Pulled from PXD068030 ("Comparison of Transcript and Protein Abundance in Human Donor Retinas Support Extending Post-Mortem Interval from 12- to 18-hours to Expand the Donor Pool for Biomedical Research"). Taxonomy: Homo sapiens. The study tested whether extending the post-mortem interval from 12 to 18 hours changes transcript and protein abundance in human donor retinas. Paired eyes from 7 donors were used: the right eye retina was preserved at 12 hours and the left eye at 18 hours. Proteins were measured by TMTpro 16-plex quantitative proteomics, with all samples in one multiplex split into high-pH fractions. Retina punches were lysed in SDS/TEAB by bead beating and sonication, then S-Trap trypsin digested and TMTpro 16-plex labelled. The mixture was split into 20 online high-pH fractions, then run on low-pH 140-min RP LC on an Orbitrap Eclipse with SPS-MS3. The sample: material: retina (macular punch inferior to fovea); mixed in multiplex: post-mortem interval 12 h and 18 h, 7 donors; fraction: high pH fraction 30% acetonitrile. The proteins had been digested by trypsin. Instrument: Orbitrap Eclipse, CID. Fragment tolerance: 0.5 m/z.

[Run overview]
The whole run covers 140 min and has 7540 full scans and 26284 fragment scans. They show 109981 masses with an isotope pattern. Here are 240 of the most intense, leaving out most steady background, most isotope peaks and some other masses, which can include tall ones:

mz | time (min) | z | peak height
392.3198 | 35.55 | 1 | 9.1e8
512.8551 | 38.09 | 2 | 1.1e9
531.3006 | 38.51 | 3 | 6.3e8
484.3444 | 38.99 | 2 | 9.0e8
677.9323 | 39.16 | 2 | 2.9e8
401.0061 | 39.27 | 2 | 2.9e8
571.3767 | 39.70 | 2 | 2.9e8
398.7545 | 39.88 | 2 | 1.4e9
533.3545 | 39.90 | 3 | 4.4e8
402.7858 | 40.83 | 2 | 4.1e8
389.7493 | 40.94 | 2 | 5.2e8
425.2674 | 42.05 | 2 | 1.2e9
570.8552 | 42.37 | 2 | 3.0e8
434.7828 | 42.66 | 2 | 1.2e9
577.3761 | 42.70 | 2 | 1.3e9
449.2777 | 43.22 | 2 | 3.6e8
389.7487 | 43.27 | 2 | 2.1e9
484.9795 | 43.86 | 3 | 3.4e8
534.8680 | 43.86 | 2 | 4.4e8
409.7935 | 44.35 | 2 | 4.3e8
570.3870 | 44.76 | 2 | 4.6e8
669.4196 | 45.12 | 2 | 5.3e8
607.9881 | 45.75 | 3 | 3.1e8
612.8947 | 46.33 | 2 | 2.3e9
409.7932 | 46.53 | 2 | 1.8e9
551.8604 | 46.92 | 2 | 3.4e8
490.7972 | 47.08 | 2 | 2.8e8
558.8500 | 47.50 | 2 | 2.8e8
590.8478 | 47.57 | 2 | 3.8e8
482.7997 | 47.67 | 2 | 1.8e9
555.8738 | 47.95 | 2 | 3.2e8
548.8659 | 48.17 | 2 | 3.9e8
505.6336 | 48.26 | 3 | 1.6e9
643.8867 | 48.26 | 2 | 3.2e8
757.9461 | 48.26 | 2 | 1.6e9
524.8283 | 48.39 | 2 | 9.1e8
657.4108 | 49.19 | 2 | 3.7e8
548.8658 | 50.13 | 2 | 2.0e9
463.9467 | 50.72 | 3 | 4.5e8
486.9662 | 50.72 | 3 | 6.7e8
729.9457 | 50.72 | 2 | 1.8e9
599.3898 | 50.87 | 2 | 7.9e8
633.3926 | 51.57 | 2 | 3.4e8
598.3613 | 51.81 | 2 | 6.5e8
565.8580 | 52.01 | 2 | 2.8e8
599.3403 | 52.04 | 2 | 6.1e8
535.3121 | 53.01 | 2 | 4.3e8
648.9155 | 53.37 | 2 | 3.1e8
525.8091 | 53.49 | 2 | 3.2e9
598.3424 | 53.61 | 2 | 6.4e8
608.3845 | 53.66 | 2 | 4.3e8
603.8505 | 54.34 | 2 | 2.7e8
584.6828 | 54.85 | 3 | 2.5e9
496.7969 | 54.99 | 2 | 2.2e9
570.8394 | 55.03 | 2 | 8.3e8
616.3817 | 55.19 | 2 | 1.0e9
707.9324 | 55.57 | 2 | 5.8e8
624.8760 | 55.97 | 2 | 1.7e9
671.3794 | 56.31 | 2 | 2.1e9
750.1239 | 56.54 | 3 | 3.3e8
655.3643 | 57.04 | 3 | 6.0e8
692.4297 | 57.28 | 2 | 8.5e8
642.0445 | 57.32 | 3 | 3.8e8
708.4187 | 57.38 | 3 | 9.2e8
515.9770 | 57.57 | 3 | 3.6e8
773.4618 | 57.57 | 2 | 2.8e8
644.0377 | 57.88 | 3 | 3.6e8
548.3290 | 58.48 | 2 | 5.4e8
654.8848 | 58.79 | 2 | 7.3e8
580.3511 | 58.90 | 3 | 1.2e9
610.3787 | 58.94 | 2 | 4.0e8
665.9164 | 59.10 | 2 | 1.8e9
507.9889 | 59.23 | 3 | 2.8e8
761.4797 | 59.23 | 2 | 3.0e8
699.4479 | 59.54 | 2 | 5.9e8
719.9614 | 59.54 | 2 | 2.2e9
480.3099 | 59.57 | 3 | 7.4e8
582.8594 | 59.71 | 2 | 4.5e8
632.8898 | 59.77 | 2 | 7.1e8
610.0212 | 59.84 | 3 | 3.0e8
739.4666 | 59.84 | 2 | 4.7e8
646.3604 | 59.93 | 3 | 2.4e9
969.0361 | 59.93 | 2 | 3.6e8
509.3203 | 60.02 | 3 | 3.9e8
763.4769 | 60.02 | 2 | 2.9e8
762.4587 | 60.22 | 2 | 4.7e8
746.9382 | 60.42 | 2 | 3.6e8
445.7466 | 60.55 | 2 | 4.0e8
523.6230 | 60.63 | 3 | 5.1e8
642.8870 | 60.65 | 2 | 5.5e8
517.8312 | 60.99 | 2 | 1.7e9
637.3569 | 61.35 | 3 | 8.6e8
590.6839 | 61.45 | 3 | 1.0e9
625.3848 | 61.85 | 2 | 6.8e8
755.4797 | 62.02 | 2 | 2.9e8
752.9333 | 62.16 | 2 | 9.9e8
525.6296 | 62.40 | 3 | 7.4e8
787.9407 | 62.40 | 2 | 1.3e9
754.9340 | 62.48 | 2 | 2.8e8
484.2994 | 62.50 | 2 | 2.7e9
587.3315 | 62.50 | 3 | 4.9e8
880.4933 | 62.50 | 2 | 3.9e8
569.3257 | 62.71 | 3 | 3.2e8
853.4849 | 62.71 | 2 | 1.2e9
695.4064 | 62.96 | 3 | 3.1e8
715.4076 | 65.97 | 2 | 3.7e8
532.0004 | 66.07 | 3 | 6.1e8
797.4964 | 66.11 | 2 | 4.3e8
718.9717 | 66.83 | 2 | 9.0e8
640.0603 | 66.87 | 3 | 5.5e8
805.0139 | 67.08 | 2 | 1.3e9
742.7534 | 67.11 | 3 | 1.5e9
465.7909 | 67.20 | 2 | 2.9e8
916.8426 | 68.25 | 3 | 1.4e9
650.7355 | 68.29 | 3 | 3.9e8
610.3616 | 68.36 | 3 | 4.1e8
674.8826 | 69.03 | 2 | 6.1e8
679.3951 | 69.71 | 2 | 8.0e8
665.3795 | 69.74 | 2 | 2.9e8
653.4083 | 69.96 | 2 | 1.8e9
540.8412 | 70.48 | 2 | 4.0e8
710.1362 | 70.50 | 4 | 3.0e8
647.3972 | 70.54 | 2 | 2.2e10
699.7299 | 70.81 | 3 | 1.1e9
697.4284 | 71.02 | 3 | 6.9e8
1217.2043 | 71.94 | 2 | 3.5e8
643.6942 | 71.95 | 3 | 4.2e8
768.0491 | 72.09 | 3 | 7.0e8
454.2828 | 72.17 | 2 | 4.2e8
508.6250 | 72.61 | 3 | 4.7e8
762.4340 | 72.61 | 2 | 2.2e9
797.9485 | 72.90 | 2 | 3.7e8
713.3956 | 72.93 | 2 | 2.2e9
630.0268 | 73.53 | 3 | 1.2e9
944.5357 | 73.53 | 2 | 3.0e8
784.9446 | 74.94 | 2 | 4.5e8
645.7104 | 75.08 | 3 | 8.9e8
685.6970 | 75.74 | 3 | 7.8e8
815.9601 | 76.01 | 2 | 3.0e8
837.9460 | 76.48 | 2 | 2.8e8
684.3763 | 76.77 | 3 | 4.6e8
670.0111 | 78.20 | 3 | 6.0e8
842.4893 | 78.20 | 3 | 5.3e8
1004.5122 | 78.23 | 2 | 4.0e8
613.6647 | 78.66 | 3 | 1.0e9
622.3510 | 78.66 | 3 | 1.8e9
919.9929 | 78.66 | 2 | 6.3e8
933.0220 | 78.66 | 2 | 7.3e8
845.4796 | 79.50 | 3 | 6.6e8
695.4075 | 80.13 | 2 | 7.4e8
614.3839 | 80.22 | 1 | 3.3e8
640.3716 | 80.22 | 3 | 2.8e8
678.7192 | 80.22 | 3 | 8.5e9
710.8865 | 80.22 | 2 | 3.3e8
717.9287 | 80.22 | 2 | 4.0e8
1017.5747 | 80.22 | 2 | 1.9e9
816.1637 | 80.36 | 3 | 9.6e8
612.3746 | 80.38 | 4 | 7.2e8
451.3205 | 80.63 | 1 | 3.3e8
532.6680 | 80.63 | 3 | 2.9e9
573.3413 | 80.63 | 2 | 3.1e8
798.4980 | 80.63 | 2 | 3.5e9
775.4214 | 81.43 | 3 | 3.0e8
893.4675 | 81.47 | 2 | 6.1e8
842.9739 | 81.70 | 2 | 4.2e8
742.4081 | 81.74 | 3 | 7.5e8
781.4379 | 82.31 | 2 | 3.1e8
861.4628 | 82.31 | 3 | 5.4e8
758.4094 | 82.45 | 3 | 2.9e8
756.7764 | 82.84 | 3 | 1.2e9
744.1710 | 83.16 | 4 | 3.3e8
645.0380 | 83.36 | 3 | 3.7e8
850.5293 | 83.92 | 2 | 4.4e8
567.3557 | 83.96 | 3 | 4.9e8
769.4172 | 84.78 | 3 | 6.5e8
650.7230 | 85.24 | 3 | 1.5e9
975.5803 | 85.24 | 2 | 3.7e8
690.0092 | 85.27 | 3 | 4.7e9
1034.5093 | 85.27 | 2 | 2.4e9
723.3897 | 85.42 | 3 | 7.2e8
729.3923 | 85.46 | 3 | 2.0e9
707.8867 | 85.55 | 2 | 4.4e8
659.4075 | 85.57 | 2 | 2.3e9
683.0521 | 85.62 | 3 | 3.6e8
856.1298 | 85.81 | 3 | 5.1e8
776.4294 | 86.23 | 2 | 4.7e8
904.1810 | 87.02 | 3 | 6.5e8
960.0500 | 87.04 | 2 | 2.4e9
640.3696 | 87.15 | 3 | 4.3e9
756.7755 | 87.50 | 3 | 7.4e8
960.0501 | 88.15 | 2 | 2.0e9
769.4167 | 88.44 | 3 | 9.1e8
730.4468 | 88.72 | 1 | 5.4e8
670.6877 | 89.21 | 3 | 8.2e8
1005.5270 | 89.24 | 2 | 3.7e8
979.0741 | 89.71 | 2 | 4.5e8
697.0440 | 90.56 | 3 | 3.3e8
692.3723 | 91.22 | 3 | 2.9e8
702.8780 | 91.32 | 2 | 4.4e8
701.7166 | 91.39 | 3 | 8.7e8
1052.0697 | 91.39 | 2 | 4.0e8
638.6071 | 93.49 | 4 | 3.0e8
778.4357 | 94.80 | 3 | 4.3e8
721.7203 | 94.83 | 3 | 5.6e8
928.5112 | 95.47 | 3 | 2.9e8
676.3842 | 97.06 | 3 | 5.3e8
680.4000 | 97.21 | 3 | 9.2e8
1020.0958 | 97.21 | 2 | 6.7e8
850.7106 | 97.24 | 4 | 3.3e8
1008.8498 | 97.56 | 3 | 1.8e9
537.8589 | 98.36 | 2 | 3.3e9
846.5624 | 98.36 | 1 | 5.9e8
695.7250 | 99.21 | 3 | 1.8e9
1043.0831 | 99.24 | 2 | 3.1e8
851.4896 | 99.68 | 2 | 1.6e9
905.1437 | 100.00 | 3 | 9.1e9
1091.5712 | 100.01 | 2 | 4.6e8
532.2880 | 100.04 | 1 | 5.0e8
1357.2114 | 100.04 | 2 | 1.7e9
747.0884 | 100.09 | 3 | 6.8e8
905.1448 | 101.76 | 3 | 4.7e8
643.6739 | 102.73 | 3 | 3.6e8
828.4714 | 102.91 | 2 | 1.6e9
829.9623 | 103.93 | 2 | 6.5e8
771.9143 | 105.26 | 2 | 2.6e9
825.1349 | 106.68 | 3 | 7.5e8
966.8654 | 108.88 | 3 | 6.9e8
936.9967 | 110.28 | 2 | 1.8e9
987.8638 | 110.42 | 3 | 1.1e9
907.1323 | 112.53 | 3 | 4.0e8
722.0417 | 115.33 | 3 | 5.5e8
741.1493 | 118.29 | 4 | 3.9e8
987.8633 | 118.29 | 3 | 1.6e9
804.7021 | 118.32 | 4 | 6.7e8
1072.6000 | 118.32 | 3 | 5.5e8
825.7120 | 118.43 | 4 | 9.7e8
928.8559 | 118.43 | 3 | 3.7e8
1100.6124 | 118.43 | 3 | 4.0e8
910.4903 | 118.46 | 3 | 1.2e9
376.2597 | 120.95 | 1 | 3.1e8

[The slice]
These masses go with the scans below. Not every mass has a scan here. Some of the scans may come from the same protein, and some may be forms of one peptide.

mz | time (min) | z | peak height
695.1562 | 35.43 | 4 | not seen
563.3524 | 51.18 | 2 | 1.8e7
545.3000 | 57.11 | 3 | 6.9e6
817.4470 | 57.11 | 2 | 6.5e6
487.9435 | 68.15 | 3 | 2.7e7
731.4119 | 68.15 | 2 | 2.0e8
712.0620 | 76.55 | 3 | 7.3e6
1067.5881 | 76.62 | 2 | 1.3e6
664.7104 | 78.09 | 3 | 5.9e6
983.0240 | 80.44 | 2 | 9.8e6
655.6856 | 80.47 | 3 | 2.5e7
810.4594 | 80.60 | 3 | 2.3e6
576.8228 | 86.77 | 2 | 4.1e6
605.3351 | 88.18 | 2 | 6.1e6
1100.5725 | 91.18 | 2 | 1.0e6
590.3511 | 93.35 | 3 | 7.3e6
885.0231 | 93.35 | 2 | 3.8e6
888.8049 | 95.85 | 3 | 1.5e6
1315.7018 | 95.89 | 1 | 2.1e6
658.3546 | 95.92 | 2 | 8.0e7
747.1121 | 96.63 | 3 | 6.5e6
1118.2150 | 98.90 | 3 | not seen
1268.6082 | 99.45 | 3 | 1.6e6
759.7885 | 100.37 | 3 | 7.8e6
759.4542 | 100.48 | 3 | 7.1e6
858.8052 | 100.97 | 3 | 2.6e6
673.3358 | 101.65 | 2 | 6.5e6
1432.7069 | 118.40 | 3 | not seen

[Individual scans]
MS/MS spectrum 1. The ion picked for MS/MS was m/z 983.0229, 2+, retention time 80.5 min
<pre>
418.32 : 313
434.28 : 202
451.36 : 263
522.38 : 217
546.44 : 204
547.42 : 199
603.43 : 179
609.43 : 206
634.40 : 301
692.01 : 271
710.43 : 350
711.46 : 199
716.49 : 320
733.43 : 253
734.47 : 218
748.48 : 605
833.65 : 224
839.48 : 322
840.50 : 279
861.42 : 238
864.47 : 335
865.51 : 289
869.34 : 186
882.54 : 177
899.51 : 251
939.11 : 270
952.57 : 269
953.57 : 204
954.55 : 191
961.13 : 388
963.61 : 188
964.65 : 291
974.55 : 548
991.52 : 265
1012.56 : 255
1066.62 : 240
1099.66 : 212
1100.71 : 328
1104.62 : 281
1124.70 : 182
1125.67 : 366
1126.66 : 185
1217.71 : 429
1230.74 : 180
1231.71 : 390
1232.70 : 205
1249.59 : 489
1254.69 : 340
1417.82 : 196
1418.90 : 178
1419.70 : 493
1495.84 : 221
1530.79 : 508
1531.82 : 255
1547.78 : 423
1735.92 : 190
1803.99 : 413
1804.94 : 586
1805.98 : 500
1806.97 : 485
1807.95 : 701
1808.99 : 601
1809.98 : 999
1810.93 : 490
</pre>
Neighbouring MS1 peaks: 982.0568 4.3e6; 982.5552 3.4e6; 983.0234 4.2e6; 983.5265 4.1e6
Top hit: [TMTpro]-LQGIC[Carbamidomethyl]DLLTQTENR (near certain)
Annotated peaks:
y6	748.48
y8	974.55
b11-NH3 or y13-NH3	1530.79
y12	1419.70
y10	1249.59
b8	1217.71
y13	1547.78
y12^2	710.43
b4	716.49
b1 or y3	418.32
b7	1104.62
b6	991.52
y7	861.42
b2	546.44
a6	963.61
b3	603.43

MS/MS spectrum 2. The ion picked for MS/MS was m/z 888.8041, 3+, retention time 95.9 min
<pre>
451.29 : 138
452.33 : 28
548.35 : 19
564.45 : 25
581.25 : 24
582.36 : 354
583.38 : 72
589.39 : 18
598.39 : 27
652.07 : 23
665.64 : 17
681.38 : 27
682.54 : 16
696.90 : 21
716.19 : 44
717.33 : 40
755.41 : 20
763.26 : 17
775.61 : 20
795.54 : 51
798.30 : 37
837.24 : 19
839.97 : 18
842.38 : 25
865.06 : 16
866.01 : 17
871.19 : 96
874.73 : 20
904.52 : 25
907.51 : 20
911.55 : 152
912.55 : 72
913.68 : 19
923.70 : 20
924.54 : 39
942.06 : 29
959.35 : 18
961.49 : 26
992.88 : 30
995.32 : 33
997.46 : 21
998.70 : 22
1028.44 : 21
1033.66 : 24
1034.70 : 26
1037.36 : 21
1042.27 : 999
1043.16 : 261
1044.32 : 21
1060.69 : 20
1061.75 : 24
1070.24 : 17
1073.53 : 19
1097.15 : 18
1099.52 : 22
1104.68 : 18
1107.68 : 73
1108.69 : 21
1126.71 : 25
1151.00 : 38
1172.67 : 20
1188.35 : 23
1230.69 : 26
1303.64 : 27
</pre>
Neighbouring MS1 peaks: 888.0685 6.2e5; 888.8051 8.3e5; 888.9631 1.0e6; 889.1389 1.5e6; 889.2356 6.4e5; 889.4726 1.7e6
Top hit: [TMTpro]-TWYGVPGYAAEQLENVMK[TMTpro] (near certain)
Annotated peaks:
b16^2	1042.27
y2	582.36
b5	911.55
y1	451.29
b13^2	871.19
b17^2	1107.68
b5 M+1	912.55
y4	795.54
y5	924.54
y1 M+1	452.33
y3	681.38
b3	755.41

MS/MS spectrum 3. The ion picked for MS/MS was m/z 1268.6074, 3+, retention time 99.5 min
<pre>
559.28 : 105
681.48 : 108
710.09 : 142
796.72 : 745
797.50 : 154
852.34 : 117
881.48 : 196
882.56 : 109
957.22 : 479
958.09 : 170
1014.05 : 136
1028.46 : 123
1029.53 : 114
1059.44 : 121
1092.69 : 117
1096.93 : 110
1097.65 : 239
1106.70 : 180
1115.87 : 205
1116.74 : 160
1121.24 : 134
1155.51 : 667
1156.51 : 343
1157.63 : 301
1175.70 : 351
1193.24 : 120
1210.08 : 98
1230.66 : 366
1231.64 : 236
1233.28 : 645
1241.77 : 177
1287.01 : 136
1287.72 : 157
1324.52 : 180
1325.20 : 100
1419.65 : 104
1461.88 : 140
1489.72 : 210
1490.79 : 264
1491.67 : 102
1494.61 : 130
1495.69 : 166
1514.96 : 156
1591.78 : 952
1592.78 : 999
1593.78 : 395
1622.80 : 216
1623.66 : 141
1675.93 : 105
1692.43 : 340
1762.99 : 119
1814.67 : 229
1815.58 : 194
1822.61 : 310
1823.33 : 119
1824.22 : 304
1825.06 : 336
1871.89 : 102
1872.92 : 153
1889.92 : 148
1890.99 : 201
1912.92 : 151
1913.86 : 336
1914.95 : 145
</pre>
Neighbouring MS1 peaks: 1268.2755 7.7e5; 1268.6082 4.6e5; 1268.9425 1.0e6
Top hit: [TMTpro]-DFNSIFSDMGAWTLPSHPPELPGPESETPGER isolated at M+2 (likely); [TMTpro]-DFN[Deamidated]SIFSDMGAWTLPSHPPELPGPESETPGER isolated at M+1 (long shot)
Deamidation and a 13C precursor both add about 1 Da.
Annotated peaks for the leading candidate:
y15 M+1	1592.78
y15	1591.78
y15^2	796.72
y11	1155.51
y18^2	957.22
b8	1230.66
y11 M+1	1156.51
b8 M+1	1231.64
b31^2	1814.67
b11	1489.72
b14 M+1	1890.99
b5	881.48
b21^2	1324.52
b14-NH3	1872.92
y18	1912.92
b14	1889.92
y20^3 or b10^2	710.09
y24^2	1287.01
y14	1494.61
b6 or b16-H2O^2	1028.46
b5 M+1	882.56
b3 or b9^2	681.48
b12	1675.93
y5	559.28
b14-H2O	1871.89

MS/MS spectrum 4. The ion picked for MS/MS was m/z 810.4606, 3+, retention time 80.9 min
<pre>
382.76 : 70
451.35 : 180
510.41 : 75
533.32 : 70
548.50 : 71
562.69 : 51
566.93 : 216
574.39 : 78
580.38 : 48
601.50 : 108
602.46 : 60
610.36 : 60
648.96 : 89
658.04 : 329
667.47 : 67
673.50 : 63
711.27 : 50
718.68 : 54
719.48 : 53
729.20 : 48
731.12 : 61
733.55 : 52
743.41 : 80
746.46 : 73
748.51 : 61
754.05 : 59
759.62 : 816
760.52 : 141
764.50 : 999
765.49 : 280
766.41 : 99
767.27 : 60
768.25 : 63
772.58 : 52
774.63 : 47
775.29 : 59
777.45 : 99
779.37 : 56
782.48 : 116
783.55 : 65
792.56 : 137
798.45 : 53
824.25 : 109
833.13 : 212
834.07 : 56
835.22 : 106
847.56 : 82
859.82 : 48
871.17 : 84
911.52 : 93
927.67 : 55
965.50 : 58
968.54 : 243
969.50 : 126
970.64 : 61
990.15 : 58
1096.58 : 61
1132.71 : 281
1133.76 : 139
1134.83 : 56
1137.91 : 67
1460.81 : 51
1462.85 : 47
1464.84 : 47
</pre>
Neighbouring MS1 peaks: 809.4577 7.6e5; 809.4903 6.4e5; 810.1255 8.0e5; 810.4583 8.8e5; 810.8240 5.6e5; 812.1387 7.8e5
Top hit: [TMTpro]-GVISSVDGISLQGFPSEK[TMTpro] isolated at M+1 (near certain)
Annotated peaks:
y4	764.50
b13^2	759.62
b11-H2O^2	658.04
b9	1132.71
y4 M+1	765.49
y6	968.54
b9^2	566.93
b14^2	833.13
y1	451.35
b9 M+1	1133.76
y6 M+1	969.50
y12-H2O^2	782.48
b14-H2O^2	824.25
b10-H2O^2	601.50
y5	911.52
y9^2	648.96
b6	847.56
b3	574.39
y4-H2O	746.46
y4^2	382.76
y3	667.47
b5	748.51
y7	1096.58
b12^2	731.12
b10^2	610.36
b12	1460.81
y2	580.38

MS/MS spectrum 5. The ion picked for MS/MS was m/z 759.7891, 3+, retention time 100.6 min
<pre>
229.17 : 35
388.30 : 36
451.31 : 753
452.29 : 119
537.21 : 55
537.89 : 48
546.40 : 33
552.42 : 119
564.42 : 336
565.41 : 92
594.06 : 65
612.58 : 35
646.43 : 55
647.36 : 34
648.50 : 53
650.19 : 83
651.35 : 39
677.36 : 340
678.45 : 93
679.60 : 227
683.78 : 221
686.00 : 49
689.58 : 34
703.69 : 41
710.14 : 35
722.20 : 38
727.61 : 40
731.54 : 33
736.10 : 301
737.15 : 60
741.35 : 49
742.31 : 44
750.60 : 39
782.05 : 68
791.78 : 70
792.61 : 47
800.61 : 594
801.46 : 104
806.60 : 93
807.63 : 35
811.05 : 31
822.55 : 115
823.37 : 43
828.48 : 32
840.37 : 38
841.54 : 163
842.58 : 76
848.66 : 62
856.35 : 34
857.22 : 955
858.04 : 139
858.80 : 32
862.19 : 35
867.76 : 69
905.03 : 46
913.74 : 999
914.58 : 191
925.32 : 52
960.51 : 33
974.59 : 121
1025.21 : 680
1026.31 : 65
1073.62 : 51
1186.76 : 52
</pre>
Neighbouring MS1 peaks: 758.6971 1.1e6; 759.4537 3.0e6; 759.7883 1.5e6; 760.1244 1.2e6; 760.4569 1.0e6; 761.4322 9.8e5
Top hit: [TMTpro]-QNVDQALLNGLELLK[TMTpro] isolated at M+1 (near certain)
Annotated peaks:
b14^2	913.74
b13^2	857.22
y1	451.31
b12^2	800.61
y3	677.36
y2	564.42
b11^2	736.10
b10^2	679.60
y1 M+1	452.29
y3 M+1	678.45
y4	806.60
y2 M+1	565.41
b3	646.43
b7	1073.62
y4 M+1	807.63
b6	960.51

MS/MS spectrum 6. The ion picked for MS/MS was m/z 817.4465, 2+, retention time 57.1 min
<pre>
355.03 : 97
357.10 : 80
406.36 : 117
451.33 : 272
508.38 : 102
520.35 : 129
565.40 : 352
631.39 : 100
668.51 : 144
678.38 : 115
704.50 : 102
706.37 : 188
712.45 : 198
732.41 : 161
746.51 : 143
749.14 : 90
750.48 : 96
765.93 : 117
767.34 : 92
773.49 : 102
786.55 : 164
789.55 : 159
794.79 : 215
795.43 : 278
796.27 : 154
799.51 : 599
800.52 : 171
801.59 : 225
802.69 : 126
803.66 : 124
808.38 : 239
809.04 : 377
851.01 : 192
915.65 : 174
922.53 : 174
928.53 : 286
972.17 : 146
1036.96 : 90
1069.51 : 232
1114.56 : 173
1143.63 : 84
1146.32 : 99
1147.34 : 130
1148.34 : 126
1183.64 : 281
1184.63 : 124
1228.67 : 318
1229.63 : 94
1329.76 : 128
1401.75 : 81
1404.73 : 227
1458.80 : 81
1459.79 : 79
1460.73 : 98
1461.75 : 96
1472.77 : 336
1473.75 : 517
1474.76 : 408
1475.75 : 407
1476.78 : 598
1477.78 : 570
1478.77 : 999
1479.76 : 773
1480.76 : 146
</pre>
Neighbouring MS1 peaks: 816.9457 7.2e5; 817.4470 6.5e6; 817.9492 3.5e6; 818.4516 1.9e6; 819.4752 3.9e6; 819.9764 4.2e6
Top hit: [TMTpro]-TNWDTFNK[TMTpro] (near certain)
Annotated peaks:
y2	565.40
y7	1228.67
y5	928.53
b7	1183.64
y1	451.33
p-H2O^2	808.38
b6	1069.51
y3	712.45
b3	706.37
b5	922.53
y6	1114.56
b2	520.35
b7 M+1	1184.63
b1	406.36
a3	678.38
y7 M+1	1229.63

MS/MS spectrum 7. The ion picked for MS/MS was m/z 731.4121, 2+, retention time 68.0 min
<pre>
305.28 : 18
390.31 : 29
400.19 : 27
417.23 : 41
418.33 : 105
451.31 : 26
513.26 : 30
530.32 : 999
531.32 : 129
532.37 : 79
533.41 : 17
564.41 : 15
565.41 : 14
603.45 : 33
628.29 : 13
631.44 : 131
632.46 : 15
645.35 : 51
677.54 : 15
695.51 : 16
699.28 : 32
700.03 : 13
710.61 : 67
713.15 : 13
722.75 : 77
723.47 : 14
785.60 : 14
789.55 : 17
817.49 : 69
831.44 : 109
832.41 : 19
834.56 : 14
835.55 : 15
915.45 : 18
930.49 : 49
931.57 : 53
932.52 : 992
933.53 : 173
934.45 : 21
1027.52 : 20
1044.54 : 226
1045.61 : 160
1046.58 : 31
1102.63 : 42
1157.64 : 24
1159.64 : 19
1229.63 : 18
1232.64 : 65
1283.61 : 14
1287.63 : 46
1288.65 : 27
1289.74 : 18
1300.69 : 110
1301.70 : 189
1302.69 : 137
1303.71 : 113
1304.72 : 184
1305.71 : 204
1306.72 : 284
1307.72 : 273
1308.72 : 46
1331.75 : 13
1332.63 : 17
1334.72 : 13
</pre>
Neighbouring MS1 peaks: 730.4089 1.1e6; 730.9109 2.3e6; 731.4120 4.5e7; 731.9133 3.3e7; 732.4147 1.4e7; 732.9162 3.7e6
Top hit: [TMTpro]-LNVWDIGGQR (near certain)
Annotated peaks:
y5	530.32
b5	932.52
y9	1044.54
b5 M+1	933.53
b3	631.44
y5 M+1	531.32
y7	831.44
b1	418.33
b2	532.37
b4	817.49
y6	645.35
y8	930.49
b9	1287.63
b7	1102.63
y4	417.23
a3	603.45
y5-NH3	513.26
a1	390.31
y4-NH3	400.19
b9 M+1	1288.65
b8	1159.64
y7 M+1	832.41
b2 M+1	533.41
b3 M+1	632.46

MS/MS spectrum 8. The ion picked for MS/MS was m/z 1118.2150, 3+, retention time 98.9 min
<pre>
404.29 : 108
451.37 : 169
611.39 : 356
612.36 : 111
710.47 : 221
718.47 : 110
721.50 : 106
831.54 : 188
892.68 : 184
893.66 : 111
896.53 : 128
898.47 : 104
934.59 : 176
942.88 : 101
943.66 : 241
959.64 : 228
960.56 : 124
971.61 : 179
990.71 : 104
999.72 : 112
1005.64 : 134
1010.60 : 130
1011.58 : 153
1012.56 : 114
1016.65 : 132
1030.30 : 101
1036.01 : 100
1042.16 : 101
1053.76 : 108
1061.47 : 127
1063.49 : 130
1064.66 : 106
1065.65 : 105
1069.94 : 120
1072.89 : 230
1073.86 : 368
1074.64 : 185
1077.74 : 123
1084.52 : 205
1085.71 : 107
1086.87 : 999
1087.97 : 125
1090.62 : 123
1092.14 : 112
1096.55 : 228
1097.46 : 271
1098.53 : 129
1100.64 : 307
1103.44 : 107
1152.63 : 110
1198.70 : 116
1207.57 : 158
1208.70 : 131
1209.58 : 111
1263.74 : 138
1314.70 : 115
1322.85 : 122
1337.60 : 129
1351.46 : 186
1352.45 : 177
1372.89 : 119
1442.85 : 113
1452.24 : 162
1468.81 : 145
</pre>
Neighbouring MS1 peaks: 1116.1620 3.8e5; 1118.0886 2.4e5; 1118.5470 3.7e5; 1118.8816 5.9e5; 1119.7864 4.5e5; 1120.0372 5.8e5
Top hit: [TMTpro]-VWQIQSC[Trioxidation]SALTGEGVQDGMNWVC[Carbamidomethyl]K[TMTpro] (very likely)
Annotated peaks:
y2	611.39
b5	959.64
y3	710.47
b4	831.54
y13^2	892.68
y1	451.37
b16-H2O^2	1011.58
b10	1468.81
y5	1010.60
y4	896.53
b5 M+1	960.56
y7	1198.70
b23-H2O^2	1442.85
y15^2	999.72
y2 M+1	612.36
b3	718.47
b1	404.29
y9^2	721.50

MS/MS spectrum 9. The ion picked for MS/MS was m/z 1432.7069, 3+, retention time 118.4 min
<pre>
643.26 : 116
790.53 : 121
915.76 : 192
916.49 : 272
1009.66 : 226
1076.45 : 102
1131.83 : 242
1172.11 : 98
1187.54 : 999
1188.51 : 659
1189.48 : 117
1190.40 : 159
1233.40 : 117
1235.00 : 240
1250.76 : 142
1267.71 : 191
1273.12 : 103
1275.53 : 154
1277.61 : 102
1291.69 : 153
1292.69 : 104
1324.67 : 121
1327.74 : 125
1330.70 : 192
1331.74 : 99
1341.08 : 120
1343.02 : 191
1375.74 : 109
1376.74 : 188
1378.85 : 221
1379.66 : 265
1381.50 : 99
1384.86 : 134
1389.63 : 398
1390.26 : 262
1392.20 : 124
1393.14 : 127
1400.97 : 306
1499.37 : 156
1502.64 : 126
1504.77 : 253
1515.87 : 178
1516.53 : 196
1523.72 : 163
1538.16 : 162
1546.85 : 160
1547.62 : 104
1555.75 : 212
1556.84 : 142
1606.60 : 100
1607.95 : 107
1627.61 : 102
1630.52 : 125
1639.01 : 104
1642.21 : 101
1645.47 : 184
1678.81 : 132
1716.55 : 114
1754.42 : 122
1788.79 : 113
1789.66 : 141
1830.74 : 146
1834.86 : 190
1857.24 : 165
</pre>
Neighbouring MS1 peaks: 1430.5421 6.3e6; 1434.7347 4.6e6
Top hit: [TMTpro]-TLSAISSSTDPTSYDGFGPFMPGFDIIPYNDLPALER (toss-up)
Annotated peaks:
y10	1187.54
y10 M+1	1188.51
y20^2	1131.83
b27^2	1555.75
b10	1267.71
b15	1830.74
b24^2	1384.86
b5	790.53
b24-H2O^2	1375.74

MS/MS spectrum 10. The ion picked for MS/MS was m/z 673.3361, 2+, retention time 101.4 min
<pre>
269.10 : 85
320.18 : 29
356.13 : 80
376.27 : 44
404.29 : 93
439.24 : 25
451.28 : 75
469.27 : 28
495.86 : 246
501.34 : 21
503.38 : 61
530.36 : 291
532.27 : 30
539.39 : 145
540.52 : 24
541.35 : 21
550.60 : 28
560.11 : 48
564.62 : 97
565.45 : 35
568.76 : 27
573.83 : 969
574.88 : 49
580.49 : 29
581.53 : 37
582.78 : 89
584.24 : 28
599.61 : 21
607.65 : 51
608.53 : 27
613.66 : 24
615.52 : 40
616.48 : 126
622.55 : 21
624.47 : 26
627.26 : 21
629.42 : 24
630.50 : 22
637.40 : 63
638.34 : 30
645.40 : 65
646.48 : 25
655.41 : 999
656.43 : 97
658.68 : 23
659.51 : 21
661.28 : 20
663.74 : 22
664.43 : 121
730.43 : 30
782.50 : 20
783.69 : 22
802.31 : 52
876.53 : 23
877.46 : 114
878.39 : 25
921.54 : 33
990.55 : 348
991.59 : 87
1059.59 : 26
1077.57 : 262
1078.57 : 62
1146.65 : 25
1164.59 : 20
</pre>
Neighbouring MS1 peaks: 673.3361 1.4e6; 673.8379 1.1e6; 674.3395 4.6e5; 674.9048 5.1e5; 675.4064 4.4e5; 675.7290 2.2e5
Top hit: [TMTpro]-YFDFLSSY (near certain)
Annotated peaks:
b5	990.55
b6	1077.57
y5	616.48
p-H2O^2	664.43
b4	877.46
b5 M+1	991.59
y2	269.10
y3	356.13
y4-H2O	451.28
b6 M+1	1078.57
b3	730.43
y4	469.27
b6-H2O	1059.59
b7-H2O	1146.65
b7	1164.59

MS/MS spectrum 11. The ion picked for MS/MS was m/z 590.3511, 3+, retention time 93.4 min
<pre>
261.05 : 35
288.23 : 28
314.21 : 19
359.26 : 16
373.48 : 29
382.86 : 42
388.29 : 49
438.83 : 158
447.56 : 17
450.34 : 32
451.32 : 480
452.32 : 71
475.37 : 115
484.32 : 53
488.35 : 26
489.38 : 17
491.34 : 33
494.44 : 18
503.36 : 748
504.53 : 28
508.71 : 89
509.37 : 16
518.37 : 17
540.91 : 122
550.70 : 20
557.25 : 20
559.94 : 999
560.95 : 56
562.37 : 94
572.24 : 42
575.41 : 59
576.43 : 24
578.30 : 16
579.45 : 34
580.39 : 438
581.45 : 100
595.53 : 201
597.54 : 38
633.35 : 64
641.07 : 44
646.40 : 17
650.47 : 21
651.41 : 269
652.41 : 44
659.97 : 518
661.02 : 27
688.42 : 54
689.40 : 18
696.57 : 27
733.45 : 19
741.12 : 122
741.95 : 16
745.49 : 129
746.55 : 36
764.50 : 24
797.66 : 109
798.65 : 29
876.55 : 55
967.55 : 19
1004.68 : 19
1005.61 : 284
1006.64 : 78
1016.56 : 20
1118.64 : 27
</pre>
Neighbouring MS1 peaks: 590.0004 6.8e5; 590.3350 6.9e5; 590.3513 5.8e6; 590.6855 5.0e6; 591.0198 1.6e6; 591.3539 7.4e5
Top hit: [TMTpro]-LLDVMELAEK[TMTpro] (near certain)
Annotated peaks:
b7^2	559.94
a2 or b6^2	503.36
b9^2	659.97
y1	451.32
y2	580.39
b6	1005.61
y3	651.41
b8^2	595.53
b4	745.49
y2 M+1	581.45
y7^2 or y2-H2O	562.37
b6 M+1	1006.64
y1 M+1	452.32
y3-H2O	633.35
b5	876.55
y3 M+1	652.41
y4^2	382.86
b7	1118.64
y4	764.50
b3	646.40

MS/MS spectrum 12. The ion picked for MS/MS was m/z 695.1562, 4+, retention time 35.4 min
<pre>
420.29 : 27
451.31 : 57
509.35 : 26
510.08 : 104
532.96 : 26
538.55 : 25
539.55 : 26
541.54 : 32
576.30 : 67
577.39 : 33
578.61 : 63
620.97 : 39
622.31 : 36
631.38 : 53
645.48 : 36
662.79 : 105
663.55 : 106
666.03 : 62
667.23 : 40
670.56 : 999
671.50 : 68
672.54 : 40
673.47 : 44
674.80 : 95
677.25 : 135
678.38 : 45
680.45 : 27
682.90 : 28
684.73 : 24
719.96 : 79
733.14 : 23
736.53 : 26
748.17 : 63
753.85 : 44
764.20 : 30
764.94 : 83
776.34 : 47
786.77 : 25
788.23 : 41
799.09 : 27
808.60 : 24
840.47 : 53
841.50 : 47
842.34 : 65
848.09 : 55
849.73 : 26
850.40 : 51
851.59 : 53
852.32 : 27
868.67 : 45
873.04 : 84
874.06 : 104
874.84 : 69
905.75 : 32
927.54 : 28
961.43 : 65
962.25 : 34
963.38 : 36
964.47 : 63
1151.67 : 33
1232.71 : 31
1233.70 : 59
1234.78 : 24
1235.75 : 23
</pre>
Top hit: not identified

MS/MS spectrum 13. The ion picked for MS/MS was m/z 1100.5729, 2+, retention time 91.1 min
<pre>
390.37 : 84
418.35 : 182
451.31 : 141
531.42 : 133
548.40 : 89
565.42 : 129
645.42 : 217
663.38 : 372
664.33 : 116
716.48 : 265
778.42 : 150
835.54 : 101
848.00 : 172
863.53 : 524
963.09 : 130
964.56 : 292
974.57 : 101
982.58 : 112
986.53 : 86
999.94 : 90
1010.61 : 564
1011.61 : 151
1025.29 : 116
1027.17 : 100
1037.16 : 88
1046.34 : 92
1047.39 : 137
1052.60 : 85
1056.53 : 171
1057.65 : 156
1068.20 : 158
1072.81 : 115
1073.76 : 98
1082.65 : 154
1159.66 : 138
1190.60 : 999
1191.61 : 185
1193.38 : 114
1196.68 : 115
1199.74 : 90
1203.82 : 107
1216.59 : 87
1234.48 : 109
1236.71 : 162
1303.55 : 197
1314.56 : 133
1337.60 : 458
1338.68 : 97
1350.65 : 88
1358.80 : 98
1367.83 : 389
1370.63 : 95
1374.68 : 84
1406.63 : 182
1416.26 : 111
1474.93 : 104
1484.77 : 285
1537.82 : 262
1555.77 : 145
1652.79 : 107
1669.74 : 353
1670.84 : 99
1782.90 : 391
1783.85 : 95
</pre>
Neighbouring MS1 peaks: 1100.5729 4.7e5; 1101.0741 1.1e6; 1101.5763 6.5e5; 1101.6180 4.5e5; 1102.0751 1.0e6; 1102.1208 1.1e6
Top hit: [TMTpro]-IINAFFPEGEDQVNFR (near certain)
Annotated peaks:
y10	1190.60
b6	1010.61
b5	863.53
y11	1337.60
y15	1782.90
y5	663.38
y14	1669.74
y8	964.56
y12	1484.77
b4	716.48
b11	1537.82
b3	645.42
y10 M+1	1191.61
b1	418.35
b8	1236.71
b6 M+1	1011.61
y6	778.42
y13	1555.77
b2	531.42
y5 M+1	664.33
a6	982.58
y14-NH3	1652.79
a5 or y14^2	835.54
y14 M+1	1670.84
y11 M+1	1338.68
y15 M+1	1783.85
a1	390.37

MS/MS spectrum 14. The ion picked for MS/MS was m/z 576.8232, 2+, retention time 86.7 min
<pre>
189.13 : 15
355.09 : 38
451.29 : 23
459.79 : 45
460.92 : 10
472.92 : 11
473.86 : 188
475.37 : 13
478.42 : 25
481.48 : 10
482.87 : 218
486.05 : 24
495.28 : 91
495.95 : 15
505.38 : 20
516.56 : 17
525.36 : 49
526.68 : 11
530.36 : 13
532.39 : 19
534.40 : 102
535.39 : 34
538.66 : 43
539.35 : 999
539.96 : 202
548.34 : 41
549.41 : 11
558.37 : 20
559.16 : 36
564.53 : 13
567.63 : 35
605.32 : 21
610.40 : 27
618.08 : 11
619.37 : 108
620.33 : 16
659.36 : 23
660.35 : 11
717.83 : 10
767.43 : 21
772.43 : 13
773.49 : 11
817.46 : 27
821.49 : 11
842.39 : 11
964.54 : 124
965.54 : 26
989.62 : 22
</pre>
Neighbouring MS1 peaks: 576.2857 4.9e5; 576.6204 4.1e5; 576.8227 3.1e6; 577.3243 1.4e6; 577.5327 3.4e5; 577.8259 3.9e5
Top hit: [TMTpro]-GWAPTFLG (likely)
Annotated peaks:
b6	964.54
b3	619.37
y5	534.40
b2	548.34
y5 M+1	535.39
b5	817.46
b6 M+1	965.54
y6	605.32
b3 M+1	620.33
y2	189.13
b2 M+1	549.41

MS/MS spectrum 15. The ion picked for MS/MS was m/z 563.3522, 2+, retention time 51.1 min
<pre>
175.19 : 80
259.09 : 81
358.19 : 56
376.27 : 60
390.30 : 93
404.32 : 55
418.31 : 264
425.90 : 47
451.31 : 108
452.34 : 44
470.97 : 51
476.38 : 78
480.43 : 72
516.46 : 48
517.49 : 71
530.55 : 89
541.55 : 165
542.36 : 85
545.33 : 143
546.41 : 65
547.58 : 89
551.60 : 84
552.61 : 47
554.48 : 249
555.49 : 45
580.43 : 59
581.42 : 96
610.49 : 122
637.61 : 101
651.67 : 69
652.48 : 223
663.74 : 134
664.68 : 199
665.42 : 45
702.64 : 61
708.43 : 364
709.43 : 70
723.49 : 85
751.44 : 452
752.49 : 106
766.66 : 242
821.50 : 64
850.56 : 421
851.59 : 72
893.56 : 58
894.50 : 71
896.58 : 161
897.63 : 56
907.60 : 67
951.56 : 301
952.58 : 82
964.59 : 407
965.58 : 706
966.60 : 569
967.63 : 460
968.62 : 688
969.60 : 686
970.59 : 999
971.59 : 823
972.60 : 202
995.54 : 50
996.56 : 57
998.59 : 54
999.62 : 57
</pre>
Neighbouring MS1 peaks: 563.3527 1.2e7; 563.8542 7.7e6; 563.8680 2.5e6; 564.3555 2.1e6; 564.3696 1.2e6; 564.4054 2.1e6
Top hit: [TMTpro]-LYAVVTR (near certain)
Annotated peaks:
b4	751.44
b5	850.56
y6	708.43
b6	951.56
b1	418.31
p-H2O^2	554.48
b3	652.48
y5	545.33
b4 M+1	752.49
b2	581.42
a1	390.30
a4	723.49
b6 M+1	952.58
y2-NH3	259.09
y1	175.19
b5 M+1	851.59
y6 M+1	709.43
y5 M+1	546.41
y3-NH3	358.19

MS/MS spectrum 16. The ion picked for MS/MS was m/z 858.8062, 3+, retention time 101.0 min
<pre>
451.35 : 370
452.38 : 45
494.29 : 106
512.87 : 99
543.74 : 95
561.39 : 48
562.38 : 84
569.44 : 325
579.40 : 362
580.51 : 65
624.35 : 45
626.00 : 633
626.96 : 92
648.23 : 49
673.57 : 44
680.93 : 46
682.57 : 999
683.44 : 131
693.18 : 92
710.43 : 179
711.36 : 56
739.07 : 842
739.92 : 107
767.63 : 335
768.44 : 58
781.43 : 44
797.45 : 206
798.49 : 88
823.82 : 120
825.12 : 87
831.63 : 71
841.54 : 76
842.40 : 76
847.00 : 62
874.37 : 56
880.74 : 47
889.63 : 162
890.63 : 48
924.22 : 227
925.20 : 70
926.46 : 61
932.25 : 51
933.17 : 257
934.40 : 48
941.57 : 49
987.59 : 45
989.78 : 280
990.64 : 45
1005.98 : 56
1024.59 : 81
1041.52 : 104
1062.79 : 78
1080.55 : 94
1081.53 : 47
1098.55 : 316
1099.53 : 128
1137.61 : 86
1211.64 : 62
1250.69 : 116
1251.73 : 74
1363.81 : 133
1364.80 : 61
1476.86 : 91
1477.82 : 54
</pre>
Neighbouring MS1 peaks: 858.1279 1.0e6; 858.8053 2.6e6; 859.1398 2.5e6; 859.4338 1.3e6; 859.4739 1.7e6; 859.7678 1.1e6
Top hit: [TMTpro]-TGSDLM[Oxidation]VLLLLGDESMQK[TMTpro] (near certain)
Annotated peaks:
b10^2	682.57
b11^2	739.07
b9^2	626.00
y1	451.35
y2	579.40
b12^2	767.63
b8^2	569.44
y7	1098.55
b16-H2O^2	989.78
b15^2	933.17
b15-H2O^2	924.22
y4	797.45
y3	710.43
b14^2	889.63
b10	1363.81
y7 M+1	1099.53
b9	1250.69
y6	1041.52
y7-H2O	1080.55
b11	1476.86
y4 M+1	798.49
b13^2	825.12
b8	1137.61
y2-NH3	562.38
b7	1024.59
b17^2	1062.79
b9 M+1	1251.73
y2 M+1	580.51
y8	1211.64
b10 M+1	1364.80
y5	926.46
y3 M+1	711.36
b11 M+1	1477.82
y2-H2O	561.39
y1 M+1	452.38
b10-H2O^2	673.57

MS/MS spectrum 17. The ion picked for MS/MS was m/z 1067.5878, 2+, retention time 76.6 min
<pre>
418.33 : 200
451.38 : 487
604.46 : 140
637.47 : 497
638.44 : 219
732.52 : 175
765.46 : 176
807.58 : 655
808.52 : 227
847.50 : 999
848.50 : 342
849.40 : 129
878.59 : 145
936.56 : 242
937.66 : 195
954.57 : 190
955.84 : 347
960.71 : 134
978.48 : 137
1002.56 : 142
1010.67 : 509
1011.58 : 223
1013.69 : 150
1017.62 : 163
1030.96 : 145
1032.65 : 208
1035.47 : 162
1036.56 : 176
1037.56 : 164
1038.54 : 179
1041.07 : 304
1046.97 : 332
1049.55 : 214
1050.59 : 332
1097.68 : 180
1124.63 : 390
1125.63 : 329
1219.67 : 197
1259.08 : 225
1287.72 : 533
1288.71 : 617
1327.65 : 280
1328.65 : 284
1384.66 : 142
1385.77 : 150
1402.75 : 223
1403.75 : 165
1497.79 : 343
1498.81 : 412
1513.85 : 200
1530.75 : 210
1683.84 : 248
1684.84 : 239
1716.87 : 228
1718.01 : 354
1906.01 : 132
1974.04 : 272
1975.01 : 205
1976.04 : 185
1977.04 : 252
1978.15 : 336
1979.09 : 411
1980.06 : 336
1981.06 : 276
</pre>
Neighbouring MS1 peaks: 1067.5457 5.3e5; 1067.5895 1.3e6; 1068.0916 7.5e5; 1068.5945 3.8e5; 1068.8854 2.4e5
Top hit: [TMTpro]-LSVQDYSTEGLWK[TMTpro] (near certain)
Annotated peaks:
b5	847.50
y4	807.58
y8	1287.72
b6	1010.67
y2	637.47
y1	451.38
y7	1124.63
b11	1497.79
b5 M+1	848.50
y7 M+1	1125.63
b9 M+1	1328.65
b9	1327.65
b12	1683.84
y5	936.56
b12 M+1	1684.84
y12	1716.87
y4 M+1	808.52
b6 M+1	1011.58
y9	1402.75
y2 M+1	638.44
y10	1530.75
y10-NH3	1513.85
b1	418.33
b7	1097.68
b4	732.52
y9 M+1	1403.75
y9-NH3	1385.77
b10	1384.66
b3	604.46

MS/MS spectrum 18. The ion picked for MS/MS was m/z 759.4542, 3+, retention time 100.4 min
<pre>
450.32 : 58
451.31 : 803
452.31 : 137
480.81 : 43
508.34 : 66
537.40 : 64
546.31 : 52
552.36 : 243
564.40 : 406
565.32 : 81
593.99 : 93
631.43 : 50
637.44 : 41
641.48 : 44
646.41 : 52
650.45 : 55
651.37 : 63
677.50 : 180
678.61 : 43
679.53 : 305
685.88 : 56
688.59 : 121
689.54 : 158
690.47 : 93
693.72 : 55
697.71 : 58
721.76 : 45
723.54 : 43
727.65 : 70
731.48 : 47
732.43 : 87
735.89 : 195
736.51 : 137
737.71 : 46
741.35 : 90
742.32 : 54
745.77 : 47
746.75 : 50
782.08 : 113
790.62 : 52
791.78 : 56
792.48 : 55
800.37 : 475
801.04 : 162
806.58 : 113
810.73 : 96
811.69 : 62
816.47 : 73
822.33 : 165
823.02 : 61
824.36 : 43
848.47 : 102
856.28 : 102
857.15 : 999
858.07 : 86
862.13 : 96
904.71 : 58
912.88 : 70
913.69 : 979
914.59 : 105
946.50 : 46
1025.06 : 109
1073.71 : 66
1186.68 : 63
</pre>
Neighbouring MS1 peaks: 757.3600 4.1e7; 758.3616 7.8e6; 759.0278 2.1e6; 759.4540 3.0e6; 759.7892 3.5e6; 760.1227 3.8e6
Top hit: [TMTpro]-QNVDQALLNGLELLK[TMTpro] (near certain)
Annotated peaks:
b13^2	857.15
b14^2	913.69
y1	451.31
b12^2	800.37
y2	564.40
b10^2	679.53
b11^2	735.89
y3	677.50
y1 M+1	452.31
y4	806.58
y2 M+1	565.32
b8	1186.68
b3	646.41
y3 M+1	678.61

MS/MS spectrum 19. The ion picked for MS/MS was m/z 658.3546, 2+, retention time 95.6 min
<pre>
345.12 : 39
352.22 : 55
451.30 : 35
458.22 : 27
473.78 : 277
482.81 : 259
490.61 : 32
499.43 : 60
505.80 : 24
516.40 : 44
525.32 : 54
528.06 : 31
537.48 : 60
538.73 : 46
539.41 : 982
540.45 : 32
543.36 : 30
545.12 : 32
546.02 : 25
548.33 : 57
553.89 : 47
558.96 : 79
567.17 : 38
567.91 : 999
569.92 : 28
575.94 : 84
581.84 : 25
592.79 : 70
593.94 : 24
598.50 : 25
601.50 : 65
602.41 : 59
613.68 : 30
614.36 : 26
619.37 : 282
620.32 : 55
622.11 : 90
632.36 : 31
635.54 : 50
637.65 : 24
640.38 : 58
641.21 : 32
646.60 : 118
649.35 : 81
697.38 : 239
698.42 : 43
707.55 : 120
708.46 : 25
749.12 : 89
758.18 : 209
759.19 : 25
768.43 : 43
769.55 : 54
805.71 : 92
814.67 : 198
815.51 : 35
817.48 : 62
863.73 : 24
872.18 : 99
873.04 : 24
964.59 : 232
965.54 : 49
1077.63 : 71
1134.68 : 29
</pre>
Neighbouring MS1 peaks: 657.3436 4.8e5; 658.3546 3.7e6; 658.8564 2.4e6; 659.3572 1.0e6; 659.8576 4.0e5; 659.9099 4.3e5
Top hit: [TMTpro]-GWAPTFLGY (near certain)
Annotated peaks:
b3	619.37
y6	697.38
b6	964.59
p-H2O^2	649.35
b7	1077.63
b5	817.48
b2	548.33
b3 M+1	620.32
y3	352.22
b6 M+1	965.54
y7	768.43
b8	1134.68

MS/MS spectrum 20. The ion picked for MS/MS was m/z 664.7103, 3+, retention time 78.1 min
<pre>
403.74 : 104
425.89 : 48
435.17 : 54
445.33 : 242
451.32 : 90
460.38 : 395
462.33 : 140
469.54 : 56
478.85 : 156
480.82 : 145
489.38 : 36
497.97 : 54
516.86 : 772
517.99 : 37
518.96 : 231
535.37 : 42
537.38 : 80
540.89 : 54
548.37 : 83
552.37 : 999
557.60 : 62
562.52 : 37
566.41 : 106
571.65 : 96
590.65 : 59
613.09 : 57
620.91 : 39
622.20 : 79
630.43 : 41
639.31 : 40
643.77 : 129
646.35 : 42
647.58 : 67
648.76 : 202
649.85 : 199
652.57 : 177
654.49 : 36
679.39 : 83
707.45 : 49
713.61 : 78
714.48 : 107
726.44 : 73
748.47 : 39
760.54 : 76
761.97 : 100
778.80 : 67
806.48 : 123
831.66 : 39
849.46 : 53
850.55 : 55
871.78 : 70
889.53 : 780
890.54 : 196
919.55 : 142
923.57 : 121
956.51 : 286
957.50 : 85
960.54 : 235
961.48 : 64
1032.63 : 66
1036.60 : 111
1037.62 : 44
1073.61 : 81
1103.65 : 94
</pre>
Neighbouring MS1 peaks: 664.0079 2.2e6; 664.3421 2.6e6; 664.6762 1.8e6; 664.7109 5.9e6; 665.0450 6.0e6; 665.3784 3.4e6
Top hit: [TMTpro]-SVTDVIIAPLC[Carbamidomethyl]TSVGR (very likely)
Annotated peaks:
b8^2	552.37
y8	889.53
b7^2	516.86
b6^2	460.38
y8^2	445.33
y9	960.54
y8 M+1	890.54
y9^2	480.82
b6	919.55
y12^2	643.77
b5	806.48
b8	1103.65
y6 or a4	679.39
y10	1073.61
y10^2	537.38
b7	1032.63
y9 M+1	961.48
b4	707.45
b13^2	831.66

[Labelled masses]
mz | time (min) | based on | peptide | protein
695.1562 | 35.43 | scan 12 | unassigned | -
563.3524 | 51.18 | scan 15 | [TMTpro]-LYAVVTR | LYN
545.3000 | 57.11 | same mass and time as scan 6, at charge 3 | [TMTpro]-TNWDTFNK[TMTpro] | DST
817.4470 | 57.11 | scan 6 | [TMTpro]-TNWDTFNK[TMTpro] | DST
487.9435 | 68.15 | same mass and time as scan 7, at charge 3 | [TMTpro]-LNVWDIGGQR | ARL3
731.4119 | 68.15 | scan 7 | [TMTpro]-LNVWDIGGQR | ARL3
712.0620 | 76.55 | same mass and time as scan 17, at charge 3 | [TMTpro]-LSVQDYSTEGLWK[TMTpro] | DST
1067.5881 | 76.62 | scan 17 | [TMTpro]-LSVQDYSTEGLWK[TMTpro] | DST
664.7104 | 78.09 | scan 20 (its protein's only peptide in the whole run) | [TMTpro]-SVTDVIIAPLC[Carbamidomethyl]TSVGR | CAV2 (rests on one peptide)
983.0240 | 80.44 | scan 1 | [TMTpro]-LQGIC[Carbamidomethyl]DLLTQTENR | DST
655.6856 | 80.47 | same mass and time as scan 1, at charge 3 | [TMTpro]-LQGIC[Carbamidomethyl]DLLTQTENR | DST
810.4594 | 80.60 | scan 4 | [TMTpro]-GVISSVDGISLQGFPSEK[TMTpro] isolated at M+1 | ZFYVE16
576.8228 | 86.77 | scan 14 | [TMTpro]-GWAPTFLG (uncertain) | SLC25A3, if the peptide is right
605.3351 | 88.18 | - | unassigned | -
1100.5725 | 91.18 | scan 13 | [TMTpro]-IINAFFPEGEDQVNFR | CHP1
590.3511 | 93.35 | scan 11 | [TMTpro]-LLDVMELAEK[TMTpro] | DST
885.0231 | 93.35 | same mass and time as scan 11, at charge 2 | [TMTpro]-LLDVMELAEK[TMTpro] | DST
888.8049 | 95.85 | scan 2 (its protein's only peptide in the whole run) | [TMTpro]-TWYGVPGYAAEQLENVMK[TMTpro] | KDM5B (rests on one peptide)
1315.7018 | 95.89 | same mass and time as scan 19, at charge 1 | [TMTpro]-GWAPTFLGY | SLC25A3
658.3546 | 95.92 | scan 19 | [TMTpro]-GWAPTFLGY | SLC25A3
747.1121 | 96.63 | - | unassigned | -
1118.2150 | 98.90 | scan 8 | [TMTpro]-VWQIQSC[Trioxidation]SALTGEGVQDGMNWVC[Carbamidomethyl]K[TMTpro] | ARL3
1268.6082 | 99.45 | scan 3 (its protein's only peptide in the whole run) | [TMTpro]-DFNSIFSDMGAWTLPSHPPELPGPESETPGER isolated at M+2 (uncertain) | HAX1 (rests on one peptide)
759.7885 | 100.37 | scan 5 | [TMTpro]-QNVDQALLNGLELLK[TMTpro] isolated at M+1 | DST
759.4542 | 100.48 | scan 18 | [TMTpro]-QNVDQALLNGLELLK[TMTpro] | DST
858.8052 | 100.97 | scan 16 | [TMTpro]-TGSDLM[Oxidation]VLLLLGDESMQK[TMTpro] | RAP1GDS1
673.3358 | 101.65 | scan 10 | [TMTpro]-YFDFLSSY | OAT
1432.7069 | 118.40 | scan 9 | [TMTpro]-TLSAISSSTDPTSYDGFGPFMPGFDIIPYNDLPALER (uncertain) | OAT, if the peptide is right

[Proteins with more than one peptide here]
- Scans 1, 5, 6, 11, 17 and 18: 5 peptides of Dystonin (DST, Q03001). These scans cover residues 3649-3662, 4934-4941, 5636-5648, 5665-5679 and 6153-6162 of its 7570 residues.
- Scans 7 and 8: 2 peptides of ADP-ribosylation factor-like protein 3 (ARL3, P36405). These scans cover residues 63-72 and 152-175 of its 182 residues.